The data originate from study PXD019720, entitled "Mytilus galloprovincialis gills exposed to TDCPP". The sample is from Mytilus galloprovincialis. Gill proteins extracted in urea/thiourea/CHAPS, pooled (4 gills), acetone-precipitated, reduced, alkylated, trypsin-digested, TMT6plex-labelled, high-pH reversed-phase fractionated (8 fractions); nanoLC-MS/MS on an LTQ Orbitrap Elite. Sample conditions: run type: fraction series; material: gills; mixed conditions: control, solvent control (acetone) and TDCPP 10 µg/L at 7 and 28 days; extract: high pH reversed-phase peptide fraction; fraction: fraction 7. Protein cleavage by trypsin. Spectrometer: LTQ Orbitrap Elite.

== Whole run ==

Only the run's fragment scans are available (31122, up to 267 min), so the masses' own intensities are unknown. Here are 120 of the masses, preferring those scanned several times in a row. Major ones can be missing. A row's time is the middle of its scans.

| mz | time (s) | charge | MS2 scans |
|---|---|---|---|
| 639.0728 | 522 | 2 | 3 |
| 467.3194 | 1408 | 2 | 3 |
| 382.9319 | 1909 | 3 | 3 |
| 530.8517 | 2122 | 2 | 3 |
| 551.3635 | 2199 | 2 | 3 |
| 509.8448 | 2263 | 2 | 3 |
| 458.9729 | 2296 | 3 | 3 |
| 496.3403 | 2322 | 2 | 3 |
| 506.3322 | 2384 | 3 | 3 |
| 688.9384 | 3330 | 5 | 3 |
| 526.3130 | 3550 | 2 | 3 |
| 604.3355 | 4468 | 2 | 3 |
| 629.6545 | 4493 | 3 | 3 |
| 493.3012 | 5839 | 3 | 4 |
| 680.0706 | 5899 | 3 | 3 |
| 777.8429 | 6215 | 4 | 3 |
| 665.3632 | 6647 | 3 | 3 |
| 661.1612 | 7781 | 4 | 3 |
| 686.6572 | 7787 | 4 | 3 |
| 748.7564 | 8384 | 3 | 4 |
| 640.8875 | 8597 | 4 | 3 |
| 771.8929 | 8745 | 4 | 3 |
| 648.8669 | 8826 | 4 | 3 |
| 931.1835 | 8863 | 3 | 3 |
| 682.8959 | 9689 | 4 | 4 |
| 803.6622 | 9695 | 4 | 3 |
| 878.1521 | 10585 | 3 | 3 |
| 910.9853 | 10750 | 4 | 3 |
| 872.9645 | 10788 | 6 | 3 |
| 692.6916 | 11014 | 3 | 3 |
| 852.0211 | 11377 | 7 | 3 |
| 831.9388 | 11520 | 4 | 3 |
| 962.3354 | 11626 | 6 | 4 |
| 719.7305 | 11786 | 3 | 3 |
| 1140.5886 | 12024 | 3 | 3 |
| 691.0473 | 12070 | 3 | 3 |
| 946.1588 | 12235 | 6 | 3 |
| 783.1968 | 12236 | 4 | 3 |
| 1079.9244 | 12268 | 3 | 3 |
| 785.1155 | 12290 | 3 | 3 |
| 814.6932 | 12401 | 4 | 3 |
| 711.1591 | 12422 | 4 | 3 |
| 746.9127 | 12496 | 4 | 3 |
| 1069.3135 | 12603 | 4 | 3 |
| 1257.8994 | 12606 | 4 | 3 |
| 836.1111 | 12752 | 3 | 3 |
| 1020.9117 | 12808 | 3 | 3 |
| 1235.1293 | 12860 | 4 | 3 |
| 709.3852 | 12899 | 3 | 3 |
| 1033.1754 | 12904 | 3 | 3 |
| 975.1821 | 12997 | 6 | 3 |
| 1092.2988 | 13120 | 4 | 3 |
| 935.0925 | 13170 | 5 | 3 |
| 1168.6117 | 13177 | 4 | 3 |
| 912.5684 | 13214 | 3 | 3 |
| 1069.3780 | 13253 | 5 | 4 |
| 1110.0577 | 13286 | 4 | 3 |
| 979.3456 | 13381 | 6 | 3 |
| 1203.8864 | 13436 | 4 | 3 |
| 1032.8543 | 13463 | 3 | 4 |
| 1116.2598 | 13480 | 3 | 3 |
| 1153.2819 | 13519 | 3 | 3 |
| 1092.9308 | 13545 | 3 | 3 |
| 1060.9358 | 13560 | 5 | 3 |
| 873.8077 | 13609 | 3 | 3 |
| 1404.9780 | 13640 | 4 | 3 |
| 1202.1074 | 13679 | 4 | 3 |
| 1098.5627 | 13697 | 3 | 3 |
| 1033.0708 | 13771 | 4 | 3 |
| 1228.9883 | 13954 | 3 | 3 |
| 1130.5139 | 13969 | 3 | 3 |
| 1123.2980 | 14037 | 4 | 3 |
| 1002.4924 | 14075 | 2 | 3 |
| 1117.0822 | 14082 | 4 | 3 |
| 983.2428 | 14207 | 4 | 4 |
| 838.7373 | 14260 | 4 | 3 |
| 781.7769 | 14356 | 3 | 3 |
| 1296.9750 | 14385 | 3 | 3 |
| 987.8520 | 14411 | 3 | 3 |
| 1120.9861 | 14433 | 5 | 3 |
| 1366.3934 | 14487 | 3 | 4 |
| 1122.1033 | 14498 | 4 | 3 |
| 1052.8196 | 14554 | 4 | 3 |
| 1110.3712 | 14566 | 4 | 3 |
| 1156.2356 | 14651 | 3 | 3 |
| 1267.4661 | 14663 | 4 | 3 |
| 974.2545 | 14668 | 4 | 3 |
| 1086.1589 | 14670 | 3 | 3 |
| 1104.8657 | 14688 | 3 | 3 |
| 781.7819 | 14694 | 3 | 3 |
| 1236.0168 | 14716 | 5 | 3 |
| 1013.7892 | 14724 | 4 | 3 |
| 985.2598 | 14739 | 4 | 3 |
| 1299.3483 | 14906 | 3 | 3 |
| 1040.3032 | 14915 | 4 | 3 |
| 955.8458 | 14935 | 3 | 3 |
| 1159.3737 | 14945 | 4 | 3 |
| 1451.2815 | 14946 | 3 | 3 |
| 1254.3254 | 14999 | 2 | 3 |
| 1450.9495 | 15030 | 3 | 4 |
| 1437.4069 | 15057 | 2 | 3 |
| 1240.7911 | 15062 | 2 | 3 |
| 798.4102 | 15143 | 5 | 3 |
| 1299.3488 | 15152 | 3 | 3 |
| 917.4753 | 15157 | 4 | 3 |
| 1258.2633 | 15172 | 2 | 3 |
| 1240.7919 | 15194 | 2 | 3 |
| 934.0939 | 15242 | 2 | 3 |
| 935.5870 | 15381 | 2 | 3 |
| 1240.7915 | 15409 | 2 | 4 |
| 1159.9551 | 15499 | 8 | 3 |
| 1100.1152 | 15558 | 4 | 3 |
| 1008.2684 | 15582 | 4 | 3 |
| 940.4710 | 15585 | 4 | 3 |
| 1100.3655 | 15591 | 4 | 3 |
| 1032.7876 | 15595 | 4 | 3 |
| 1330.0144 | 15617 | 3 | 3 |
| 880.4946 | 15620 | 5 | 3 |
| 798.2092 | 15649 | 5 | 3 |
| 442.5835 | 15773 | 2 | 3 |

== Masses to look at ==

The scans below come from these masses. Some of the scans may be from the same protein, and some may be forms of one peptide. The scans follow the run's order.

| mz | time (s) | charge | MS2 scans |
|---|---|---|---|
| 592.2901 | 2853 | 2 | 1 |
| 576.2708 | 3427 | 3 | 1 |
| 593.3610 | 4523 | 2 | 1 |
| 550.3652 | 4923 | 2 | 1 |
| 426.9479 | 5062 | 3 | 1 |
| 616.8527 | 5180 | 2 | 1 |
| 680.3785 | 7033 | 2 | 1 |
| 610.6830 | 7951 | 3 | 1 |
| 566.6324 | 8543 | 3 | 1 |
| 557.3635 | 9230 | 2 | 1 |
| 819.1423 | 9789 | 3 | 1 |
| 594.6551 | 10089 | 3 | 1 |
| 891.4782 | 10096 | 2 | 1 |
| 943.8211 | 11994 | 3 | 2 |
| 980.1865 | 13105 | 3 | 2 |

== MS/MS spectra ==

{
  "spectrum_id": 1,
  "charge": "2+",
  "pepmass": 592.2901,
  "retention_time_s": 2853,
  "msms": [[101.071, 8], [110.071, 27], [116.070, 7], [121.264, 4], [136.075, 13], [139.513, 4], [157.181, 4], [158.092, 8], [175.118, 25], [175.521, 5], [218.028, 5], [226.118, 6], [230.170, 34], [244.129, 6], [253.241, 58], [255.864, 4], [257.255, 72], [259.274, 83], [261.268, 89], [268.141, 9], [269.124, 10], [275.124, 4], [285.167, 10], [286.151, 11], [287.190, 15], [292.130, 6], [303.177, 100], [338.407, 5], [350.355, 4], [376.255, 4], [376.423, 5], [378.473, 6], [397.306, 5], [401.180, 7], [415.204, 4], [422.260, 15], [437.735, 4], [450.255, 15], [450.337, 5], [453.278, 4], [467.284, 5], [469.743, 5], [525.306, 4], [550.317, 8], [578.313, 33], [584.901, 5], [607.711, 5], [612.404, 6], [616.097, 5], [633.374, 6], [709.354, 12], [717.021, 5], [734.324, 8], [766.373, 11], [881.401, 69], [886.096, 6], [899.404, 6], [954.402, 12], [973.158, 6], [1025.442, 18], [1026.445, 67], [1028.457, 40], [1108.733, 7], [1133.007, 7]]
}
Sequence: [TMT6plex]-GYQMGDQR, 99%
Protein: Band 7 domain-containing protein (MGAL_10B022044, A0A8B6CWV3)
Peak identities:
101.07 Imm-Q
136.08 Imm-Y
158.09 y1-NH3
175.12 y1
230.17 whole tag
285.17 y2-H2O
286.15 y2-NH3
287.19 b1
303.18 y2
401.18 y3-NH3
422.26 a2
450.26 b2
550.32 a3
578.31 b3
709.35 b4
734.32 y6
766.37 b5
881.40 b6

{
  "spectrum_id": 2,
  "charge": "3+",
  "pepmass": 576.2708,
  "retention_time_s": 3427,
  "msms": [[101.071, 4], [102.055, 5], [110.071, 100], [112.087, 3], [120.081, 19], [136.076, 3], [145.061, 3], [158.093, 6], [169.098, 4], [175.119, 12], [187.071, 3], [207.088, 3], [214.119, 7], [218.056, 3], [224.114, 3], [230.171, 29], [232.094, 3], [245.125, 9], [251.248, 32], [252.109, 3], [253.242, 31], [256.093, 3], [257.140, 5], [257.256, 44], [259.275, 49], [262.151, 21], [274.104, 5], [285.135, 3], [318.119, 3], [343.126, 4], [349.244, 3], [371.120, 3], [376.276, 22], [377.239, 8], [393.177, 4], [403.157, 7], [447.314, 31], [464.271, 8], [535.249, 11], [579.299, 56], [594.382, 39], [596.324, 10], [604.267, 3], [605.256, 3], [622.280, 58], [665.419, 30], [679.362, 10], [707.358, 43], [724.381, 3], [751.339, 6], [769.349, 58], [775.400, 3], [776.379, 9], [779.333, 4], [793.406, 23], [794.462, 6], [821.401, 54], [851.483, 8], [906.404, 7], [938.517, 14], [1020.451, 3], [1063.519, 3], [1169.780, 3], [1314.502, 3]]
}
Sequence: [TMT6plex]-FSDQNHFSGSESR, 99%
Protein: MACPF domain-containing protein (MGAL_10B031320, A0A8B6CM93)
Peak identities:
101.07 Imm-Q
102.06 Imm-E
110.07 Imm-H
112.09 Imm-R-NH3
120.08 Imm-F
145.06 int SG
158.09 y1-NH3
175.12 y1
224.11 int NH-CO
230.17 whole tag
232.09 int SGS
245.13 y2-NH3
252.11 int NH
256.09 int GSE-H2O
257.14 int HF-CO
262.15 y2
274.10 int GSE
285.14 int HF
349.24 a1
377.24 b1
464.27 b2
535.25 y5
579.30 b3
604.27 y6-H2O
605.26 y6-NH3
622.28 y6
679.36 a4
707.36 b4
751.34 y7-H2O
769.35 y7
793.41 a5
821.40 b5
906.40 y8
1020.45 y9

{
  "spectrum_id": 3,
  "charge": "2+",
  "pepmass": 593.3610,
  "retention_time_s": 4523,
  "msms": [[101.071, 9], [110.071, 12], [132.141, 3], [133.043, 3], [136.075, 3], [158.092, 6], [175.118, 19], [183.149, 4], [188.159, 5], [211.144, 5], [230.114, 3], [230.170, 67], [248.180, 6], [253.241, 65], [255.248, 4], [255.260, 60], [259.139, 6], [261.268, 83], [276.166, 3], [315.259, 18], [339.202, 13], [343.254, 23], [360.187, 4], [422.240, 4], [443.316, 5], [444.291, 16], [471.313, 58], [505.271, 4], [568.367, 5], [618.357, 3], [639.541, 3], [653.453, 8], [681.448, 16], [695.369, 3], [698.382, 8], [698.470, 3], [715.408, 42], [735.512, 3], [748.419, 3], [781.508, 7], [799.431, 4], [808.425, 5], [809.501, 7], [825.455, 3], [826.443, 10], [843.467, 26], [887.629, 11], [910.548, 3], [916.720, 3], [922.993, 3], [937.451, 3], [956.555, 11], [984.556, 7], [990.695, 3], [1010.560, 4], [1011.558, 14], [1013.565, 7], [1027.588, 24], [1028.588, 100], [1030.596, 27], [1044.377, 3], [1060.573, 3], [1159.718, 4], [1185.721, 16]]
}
Sequence: [TMT6plex]-IQPLQTTR, 99%
Protein: EDR1/CTR1/ARMC3-like peptidase-like domain-containing protein (MGAL_10B053277, A0A8B6FWK6)
Peak identities:
101.07 Imm-Q
158.09 y1-NH3
175.12 y1
230.17 whole tag
259.14 y2-NH3
276.17 y2
315.26 a1
339.20 int QPL
343.25 b1
360.19 y3-NH3
422.24 y7(2+)
443.32 a2
471.31 b2
505.27 y4
568.37 b3
618.36 y5
653.45 a4
681.45 b4
698.38 y6-NH3
715.41 y6
781.51 a5
809.50 b5
825.46 y7-H2O
826.44 y7-NH3
843.47 y7
910.55 b6

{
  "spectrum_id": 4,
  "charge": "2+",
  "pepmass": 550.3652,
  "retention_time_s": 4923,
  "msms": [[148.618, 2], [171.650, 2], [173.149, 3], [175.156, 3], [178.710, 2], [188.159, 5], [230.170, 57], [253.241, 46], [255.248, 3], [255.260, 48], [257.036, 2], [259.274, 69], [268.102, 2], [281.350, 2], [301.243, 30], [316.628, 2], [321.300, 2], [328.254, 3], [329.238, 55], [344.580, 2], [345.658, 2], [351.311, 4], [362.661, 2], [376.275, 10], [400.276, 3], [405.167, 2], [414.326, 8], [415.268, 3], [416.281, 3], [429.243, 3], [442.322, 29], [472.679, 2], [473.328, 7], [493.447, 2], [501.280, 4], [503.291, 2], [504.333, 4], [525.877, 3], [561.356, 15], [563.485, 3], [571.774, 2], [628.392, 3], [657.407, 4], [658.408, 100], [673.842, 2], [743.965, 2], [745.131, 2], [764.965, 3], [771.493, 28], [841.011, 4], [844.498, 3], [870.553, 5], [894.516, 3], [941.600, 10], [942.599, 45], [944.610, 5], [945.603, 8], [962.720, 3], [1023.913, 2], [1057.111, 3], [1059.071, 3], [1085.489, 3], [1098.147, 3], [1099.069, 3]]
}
Sequence: [TMT6plex]-VLPGGAK[TMT6plex], 90%
Protein: Band 7 domain-containing protein (MGAL_10B022044, A0A8B6CWV3)
Peak identities:
230.17 whole tag
301.24 a1
329.24 b1
376.28 y1
414.33 a2
442.32 b2
504.33 y3
561.36 y4
658.41 y5
771.49 y6

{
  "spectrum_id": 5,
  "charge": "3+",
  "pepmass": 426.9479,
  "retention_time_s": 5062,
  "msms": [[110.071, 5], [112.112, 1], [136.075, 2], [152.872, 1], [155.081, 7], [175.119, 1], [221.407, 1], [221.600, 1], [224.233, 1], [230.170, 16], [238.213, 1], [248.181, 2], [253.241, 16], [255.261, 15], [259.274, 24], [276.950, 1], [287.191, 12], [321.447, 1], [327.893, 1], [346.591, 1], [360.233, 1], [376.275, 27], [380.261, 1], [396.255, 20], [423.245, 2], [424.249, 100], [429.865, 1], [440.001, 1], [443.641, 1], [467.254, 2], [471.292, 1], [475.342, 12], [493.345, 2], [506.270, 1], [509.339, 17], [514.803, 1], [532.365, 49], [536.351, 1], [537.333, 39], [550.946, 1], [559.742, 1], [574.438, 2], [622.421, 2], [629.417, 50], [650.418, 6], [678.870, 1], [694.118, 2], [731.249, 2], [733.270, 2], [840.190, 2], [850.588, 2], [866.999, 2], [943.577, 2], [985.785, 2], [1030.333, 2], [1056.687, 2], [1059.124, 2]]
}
Sequence: [TMT6plex]-GHLIPGVK[TMT6plex], 99%
Protein: Cilia- and flagella-associated protein 126 (MGAL_10B037626, A0A8B6HJY0)
Peak identities:
110.07 Imm-H
155.08 int PG
230.17 whole tag
287.19 b1
376.28 y1
396.26 a2
424.25 b2
475.34 y2
509.34 a3
532.37 y3
537.33 b3
622.42 a4
629.42 y4
650.42 b4

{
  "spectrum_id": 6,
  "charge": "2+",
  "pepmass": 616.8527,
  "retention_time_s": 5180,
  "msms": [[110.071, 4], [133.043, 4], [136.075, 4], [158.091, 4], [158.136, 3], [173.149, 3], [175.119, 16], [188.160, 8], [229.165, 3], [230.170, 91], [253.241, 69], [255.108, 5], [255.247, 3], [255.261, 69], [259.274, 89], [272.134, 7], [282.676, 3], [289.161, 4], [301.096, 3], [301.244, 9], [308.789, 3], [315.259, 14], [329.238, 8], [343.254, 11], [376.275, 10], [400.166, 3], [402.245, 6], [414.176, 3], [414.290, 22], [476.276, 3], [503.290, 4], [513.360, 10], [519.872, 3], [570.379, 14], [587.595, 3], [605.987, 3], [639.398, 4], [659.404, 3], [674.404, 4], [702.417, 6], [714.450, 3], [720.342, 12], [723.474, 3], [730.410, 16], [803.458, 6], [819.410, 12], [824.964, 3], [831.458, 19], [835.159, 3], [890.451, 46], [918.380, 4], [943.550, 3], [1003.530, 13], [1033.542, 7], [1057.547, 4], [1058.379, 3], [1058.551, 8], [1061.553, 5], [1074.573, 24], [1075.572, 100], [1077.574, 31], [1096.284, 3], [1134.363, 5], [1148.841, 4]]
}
Sequence: [TMT6plex]-IAVGC[Carbamidomethyl]TLNR, 99%
Protein: EDR1/CTR1/ARMC3-like peptidase-like domain-containing protein (MGAL_10B053277, A0A8B6FWK6)
Peak identities:
133.04 Imm-C(cam)
158.09 y1-NH3
175.12 y1
230.17 whole tag
272.13 y2-NH3
289.16 y2
315.26 a1
343.25 b1
402.25 y3
414.29 b2
503.29 y4
513.36 b3
570.38 b4
702.42 a5
720.34 y6
730.41 b5
803.46 a6
819.41 y7
831.46 b6
890.45 y8

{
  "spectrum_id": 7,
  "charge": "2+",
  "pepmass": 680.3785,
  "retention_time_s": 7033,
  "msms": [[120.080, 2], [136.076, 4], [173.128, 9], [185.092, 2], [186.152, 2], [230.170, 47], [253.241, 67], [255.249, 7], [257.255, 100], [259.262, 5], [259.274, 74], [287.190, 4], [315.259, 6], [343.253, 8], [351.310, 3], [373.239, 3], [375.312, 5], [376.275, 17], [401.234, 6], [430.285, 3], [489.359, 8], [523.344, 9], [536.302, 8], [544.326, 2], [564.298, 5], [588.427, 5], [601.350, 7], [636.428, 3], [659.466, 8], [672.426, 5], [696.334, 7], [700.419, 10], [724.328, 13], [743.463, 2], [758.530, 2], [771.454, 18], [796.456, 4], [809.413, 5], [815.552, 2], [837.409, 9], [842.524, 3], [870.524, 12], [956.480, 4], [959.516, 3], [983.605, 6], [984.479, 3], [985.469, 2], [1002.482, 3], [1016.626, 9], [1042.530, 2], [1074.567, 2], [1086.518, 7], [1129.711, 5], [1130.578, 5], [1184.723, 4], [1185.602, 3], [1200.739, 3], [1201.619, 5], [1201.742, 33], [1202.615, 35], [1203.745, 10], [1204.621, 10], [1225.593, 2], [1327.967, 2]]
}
Sequence: [TMT6plex]-GNYC[Carbamidomethyl]LFK[TMT6plex], 90%
Protein: MACPF domain-containing protein (MGAL_10B031320, A0A8B6CM93)
Peak identities:
120.08 Imm-F
136.08 Imm-Y
230.17 whole tag
287.19 b1
373.24 a2
376.28 y1
401.23 b2
523.34 y2
536.30 a3
564.30 b3
636.43 y3
696.33 a4
724.33 b4
796.46 y4
809.41 a5
837.41 b5
956.48 a6
959.52 y5
984.48 b6

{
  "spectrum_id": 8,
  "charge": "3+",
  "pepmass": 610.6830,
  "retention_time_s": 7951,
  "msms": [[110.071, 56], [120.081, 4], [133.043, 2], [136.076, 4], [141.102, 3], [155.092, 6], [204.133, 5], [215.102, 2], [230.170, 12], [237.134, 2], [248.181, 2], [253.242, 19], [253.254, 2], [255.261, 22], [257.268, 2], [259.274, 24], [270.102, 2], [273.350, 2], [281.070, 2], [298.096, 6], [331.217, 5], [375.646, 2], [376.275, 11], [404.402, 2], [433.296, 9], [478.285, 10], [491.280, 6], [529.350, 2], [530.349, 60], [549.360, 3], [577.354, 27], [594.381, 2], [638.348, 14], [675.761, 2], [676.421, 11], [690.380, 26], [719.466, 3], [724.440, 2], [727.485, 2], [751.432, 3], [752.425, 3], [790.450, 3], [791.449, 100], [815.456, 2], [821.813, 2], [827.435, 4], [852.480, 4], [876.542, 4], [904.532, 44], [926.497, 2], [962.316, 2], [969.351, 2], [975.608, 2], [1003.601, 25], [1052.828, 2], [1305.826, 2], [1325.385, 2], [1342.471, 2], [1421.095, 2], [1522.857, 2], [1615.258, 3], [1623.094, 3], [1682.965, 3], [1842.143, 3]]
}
Sequence: [TMT6plex]-TFVVDLVHC[Carbamidomethyl]PGK[TMT6plex], 99%
Protein: EDR1/CTR1/ARMC3-like peptidase-like domain-containing protein (MGAL_10B053277, A0A8B6FWK6)
Peak identities:
110.07 Imm-H
120.08 Imm-F
133.04 Imm-C(cam)
215.10 int VD
230.17 whole tag
237.13 int VH
270.10 int HC[Carbamidomethyl]-CO
298.10 int HC[Carbamidomethyl]
331.22 b1
376.28 y1
433.30 y2
478.29 b2
530.35 y3
549.36 a3
577.35 b3
676.42 b4
690.38 y4
791.45 b5
827.44 y5
876.54 a6
904.53 b6
975.61 a7
1003.60 b7

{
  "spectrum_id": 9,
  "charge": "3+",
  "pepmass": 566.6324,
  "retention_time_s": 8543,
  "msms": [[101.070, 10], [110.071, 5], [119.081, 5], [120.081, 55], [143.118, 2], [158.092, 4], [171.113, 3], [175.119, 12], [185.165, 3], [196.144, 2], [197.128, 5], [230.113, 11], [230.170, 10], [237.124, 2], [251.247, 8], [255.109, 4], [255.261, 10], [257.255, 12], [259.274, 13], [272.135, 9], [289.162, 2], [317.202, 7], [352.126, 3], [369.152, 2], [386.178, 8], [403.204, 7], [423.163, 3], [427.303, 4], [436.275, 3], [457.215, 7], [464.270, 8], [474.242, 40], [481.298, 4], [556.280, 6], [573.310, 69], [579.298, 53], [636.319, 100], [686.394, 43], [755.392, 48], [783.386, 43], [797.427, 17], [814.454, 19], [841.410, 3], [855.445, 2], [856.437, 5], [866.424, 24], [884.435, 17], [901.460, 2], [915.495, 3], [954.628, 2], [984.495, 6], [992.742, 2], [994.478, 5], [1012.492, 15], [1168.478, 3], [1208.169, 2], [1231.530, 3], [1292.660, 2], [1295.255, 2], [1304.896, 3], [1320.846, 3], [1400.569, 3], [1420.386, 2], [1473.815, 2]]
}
Sequence: [TMT6plex]-SFDGFTQIVANNR, 99%
Protein: Cilia- and flagella-associated protein 126 (MGAL_10B037626, A0A8B6HJY0)
Peak identities:
101.07 Imm-Q
120.08 Imm-F
143.12 int VA-CO
158.09 y1-NH3
171.11 int VA
175.12 y1
230.11 int TQ
230.17 whole tag
272.14 y2-NH3
289.16 y2
317.20 b1
386.18 y3-NH3
403.20 y3
436.28 a2
457.22 y4-NH3
464.27 b2
474.24 y4
556.28 y5-NH3
573.31 y5
579.30 b3
636.32 b4
686.39 y6
755.39 a5
783.39 b5
797.43 y7-NH3
814.45 y7
856.44 a6
866.42 b6-H2O
884.44 b6
915.50 y8
984.50 a7
994.48 b7-H2O
1012.49 b7

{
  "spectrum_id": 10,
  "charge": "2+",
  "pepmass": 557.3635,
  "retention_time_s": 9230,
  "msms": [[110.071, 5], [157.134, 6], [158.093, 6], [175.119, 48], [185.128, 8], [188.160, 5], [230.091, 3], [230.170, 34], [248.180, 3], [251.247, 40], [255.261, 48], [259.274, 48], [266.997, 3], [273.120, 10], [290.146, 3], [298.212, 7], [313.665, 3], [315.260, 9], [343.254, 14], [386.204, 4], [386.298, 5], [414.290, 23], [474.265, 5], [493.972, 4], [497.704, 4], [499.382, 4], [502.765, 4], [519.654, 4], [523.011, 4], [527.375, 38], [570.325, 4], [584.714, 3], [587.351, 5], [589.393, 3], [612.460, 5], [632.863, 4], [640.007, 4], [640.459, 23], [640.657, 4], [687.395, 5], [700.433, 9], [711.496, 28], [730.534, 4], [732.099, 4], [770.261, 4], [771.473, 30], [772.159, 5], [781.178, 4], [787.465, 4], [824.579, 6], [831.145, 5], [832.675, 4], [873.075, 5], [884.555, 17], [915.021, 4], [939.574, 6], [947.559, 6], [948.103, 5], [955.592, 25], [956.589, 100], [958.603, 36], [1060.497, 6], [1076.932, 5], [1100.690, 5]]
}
Sequence: [TMT6plex]-LALLALDR, 99%
Protein: EDR1/CTR1/ARMC3-like peptidase-like domain-containing protein (MGAL_10B053277, A0A8B6FWK6)
Peak identities:
158.09 y1-NH3
175.12 y1
230.17 whole tag
273.12 y2-NH3
290.15 y2
298.21 int ALL
315.26 a1
343.25 b1
386.20 y3-NH3
386.30 a2
414.29 b2
474.27 y4
499.38 a3
527.38 b3
570.33 y5-NH3
587.35 y5
612.46 a4
640.46 b4
700.43 y6
711.50 b5
771.47 y7
824.58 b6

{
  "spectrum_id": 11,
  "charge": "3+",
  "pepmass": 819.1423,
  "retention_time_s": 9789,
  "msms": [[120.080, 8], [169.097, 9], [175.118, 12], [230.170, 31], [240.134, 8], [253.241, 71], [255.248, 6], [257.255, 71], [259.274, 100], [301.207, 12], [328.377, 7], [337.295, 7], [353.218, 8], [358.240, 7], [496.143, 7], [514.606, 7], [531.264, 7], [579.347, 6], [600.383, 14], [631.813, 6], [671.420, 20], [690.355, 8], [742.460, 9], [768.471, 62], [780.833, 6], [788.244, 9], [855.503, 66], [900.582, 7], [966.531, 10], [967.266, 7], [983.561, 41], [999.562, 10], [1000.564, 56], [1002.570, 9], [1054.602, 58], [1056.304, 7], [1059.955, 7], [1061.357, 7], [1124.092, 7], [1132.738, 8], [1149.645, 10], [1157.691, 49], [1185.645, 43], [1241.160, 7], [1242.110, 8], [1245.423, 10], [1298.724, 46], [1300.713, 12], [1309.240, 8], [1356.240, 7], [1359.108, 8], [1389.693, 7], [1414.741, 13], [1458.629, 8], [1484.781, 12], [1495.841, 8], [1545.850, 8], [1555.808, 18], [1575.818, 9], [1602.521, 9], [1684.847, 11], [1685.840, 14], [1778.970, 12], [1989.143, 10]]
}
Sequence: [TMT6plex]-ALK[TMT6plex]EAADIMAQSPAAIQLR, 99%
Protein: Band 7 domain-containing protein (MGAL_10B022044, A0A8B6CWV3)
Peak identities:
169.10 int PA
175.12 y1
230.17 whole tag
240.13 int PAA
301.21 b1
353.22 int PAAI
579.35 b7(2+)
600.38 y5
671.42 y6
768.47 y7
855.50 y8
900.58 b4
966.53 y9-NH3
983.56 y9
1054.60 y10
1157.69 b7
1185.65 y11
1298.72 y12
1484.78 y14
1555.81 y15
1684.85 y16
1685.84 y16 isotope

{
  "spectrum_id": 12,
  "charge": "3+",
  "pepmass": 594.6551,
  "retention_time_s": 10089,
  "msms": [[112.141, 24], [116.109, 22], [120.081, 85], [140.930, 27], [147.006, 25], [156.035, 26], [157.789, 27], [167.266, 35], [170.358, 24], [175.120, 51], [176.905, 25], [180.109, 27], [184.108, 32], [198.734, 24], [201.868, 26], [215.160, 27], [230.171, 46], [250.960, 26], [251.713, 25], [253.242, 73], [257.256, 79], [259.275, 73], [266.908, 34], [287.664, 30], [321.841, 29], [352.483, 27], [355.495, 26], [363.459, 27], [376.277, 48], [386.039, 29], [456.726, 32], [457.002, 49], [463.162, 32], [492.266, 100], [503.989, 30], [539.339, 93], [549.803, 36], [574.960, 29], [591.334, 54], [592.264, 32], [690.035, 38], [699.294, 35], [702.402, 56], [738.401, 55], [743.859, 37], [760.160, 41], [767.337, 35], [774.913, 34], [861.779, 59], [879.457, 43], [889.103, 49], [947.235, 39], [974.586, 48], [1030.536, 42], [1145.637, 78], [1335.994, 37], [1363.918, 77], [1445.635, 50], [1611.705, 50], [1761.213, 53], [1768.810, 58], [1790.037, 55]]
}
Sequence: [TMT6plex]-FDVFASSPYYK[TMT6plex], 99%
Protein: MACPF domain-containing protein (MGAL_10B031320, A0A8B6CM93)
Peak identities:
120.08 Imm-F
230.17 whole tag
376.28 y1
492.27 b2
539.34 y2
591.33 b3
702.40 y3
738.40 b4

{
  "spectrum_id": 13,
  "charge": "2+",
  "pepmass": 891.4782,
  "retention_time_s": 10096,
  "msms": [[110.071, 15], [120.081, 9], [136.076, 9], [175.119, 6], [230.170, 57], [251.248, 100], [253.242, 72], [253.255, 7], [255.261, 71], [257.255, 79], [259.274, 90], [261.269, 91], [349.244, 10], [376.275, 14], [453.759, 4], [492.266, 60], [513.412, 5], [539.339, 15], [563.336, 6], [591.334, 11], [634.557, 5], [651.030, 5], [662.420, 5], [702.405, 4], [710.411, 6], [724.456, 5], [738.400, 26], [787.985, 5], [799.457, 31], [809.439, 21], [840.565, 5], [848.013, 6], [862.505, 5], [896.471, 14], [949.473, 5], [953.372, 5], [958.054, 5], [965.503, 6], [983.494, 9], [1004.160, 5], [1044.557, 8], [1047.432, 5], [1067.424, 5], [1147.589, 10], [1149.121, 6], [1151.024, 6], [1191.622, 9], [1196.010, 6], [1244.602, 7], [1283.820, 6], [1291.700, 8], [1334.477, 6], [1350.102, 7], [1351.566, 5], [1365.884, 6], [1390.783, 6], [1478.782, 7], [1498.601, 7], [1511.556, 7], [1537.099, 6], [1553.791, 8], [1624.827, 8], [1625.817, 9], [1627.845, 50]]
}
Same neutral mass as scan 12, at another charge and at about the same time. The peaks in common include scan 12's b2, b3, b4, y1, y2 and y3.
Sequence: [TMT6plex]-FDVFASSPYYK[TMT6plex], 99%
Protein: MACPF domain-containing protein (MGAL_10B031320, A0A8B6CM93)
Peak identities:
120.08 Imm-F
136.08 Imm-Y
230.17 whole tag
349.24 a1
376.28 y1
492.27 b2
539.34 y2
563.34 a3
591.33 b3
702.41 y3
710.41 a4
738.40 b4
799.46 y4
809.44 b5
896.47 b6
983.49 b7
1044.56 y7
1191.62 y8

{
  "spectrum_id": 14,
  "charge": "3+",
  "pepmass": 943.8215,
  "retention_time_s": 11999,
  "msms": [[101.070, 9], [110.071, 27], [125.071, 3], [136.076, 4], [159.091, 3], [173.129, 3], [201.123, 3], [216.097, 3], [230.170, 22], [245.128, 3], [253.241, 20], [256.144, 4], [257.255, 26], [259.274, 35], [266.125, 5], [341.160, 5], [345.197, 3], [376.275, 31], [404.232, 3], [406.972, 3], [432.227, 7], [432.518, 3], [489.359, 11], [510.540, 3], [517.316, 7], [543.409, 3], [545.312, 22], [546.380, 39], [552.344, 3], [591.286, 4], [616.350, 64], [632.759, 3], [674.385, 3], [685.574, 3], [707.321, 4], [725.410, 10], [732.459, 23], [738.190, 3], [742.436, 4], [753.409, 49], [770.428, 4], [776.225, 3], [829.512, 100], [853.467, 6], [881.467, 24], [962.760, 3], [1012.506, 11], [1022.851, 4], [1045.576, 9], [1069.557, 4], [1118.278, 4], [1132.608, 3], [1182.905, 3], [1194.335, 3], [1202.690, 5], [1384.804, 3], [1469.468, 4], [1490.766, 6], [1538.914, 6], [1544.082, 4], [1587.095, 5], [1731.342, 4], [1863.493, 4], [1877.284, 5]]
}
Sequence: [TMT6plex]-DSIAHQMQSILDESTDPWGIK[TMT6plex], 99%
Protein: Band 7 domain-containing protein (MGAL_10B022044, A0A8B6CWV3)
Peak identities:
101.07 Imm-Q
110.07 Imm-H
159.09 Imm-W
173.13 int SI-CO
201.12 int SI
216.10 int QS
230.17 whole tag
266.13 int HQ
341.16 int PWG
345.20 b1
376.28 y1
404.23 a2
432.23 b2
489.36 y2
517.32 a3
545.31 b3
546.38 y3
616.35 b4
725.41 a5
732.46 y4
753.41 b5
829.51 y5
853.47 a6
881.47 b6
1012.51 b7
1045.58 y7
1132.61 y8

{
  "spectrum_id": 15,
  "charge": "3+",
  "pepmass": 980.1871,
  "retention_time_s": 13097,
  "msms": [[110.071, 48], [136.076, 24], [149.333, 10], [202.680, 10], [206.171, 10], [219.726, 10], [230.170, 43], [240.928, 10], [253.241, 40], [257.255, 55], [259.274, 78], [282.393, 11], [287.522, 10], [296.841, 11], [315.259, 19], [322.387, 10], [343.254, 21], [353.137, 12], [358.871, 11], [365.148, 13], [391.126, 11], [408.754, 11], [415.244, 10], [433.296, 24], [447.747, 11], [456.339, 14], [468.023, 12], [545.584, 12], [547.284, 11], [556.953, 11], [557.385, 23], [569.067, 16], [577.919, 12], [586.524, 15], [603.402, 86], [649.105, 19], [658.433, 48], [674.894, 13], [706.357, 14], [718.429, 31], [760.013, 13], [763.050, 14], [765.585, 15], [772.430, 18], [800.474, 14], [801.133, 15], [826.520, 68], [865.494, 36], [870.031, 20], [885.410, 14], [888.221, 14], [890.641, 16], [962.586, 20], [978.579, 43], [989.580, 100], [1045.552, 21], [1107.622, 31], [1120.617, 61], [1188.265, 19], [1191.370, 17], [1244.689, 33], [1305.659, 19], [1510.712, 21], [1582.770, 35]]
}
Sequence: [TMT6plex]-IITTPAYMC[Carbamidomethyl]ETALHEIFDGIGK[TMT6plex], 99%
Protein: Uncharacterized protein (MGAL_10B026695, A0A8B6EWP1)
Peak identities:
110.07 Imm-H
136.08 Imm-Y
230.17 whole tag
315.26 a1
343.25 b1
391.13 int C[Carbamidomethyl]ET
433.30 y2
456.34 b2
557.39 b3
603.40 y4
658.43 b4
718.43 y5
826.52 b6
865.49 y6
978.58 y7
989.58 b7
1107.62 y8
1120.62 b8
1244.69 y9

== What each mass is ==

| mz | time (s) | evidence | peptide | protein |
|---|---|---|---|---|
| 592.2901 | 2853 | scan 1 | [TMT6plex]-GYQMGDQR | Band 7 domain-containing protein (A0A8B6CWV3) |
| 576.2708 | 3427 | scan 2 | [TMT6plex]-FSDQNHFSGSESR | MACPF domain-containing protein (A0A8B6CM93) |
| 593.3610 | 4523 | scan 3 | [TMT6plex]-IQPLQTTR | EDR1/CTR1/ARMC3-like peptidase-like domain-containing protein (A0A8B6FWK6) |
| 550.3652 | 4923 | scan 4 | [TMT6plex]-VLPGGAK[TMT6plex] | Band 7 domain-containing protein (A0A8B6CWV3) |
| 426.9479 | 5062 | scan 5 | [TMT6plex]-GHLIPGVK[TMT6plex] | Cilia- and flagella-associated protein 126 (A0A8B6HJY0) |
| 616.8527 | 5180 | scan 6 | [TMT6plex]-IAVGC[Carbamidomethyl]TLNR | EDR1/CTR1/ARMC3-like peptidase-like domain-containing protein (A0A8B6FWK6) |
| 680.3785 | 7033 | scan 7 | [TMT6plex]-GNYC[Carbamidomethyl]LFK[TMT6plex] | MACPF domain-containing protein (A0A8B6CM93) |
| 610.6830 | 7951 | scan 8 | [TMT6plex]-TFVVDLVHC[Carbamidomethyl]PGK[TMT6plex] | EDR1/CTR1/ARMC3-like peptidase-like domain-containing protein (A0A8B6FWK6) |
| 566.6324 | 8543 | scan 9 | [TMT6plex]-SFDGFTQIVANNR | Cilia- and flagella-associated protein 126 (A0A8B6HJY0) |
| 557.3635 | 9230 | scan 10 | [TMT6plex]-LALLALDR | EDR1/CTR1/ARMC3-like peptidase-like domain-containing protein (A0A8B6FWK6) |
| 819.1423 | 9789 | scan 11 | [TMT6plex]-ALK[TMT6plex]EAADIMAQSPAAIQLR | Band 7 domain-containing protein (A0A8B6CWV3) |
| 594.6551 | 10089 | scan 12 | [TMT6plex]-FDVFASSPYYK[TMT6plex] | MACPF domain-containing protein (A0A8B6CM93) |
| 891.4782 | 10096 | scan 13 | [TMT6plex]-FDVFASSPYYK[TMT6plex] | MACPF domain-containing protein (A0A8B6CM93) |
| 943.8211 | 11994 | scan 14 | [TMT6plex]-DSIAHQMQSILDESTDPWGIK[TMT6plex] | Band 7 domain-containing protein (A0A8B6CWV3) |
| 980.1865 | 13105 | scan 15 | [TMT6plex]-IITTPAYMC[Carbamidomethyl]ETALHEIFDGIGK[TMT6plex] | Uncharacterized protein (A0A8B6EWP1) |

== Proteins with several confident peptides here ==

- Scans 1, 4, 11 and 14: 4 peptides of Band 7 domain-containing protein (MGAL_10B022044, A0A8B6CWV3). These scans cover residues 9-16, 70-76, 153-173 and 218-236 of its 267 residues.
- Scans 2, 7, 12 and 13: 3 peptides of MACPF domain-containing protein (MGAL_10B031320, A0A8B6CM93). These scans cover residues 232-242, 373-385 and 408-414 of its 543 residues.
- Scans 3, 6, 8 and 10: 4 peptides of EDR1/CTR1/ARMC3-like peptidase-like domain-containing protein (MGAL_10B053277, A0A8B6FWK6). These scans cover residues 196-203, 750-757, 825-833 and 861-872 of its 887 residues.
- Scans 5 and 9: 2 peptides of Cilia- and flagella-associated protein 126 (MGAL_10B037626, A0A8B6HJY0). These scans cover residues 34-54 of its 238 residues.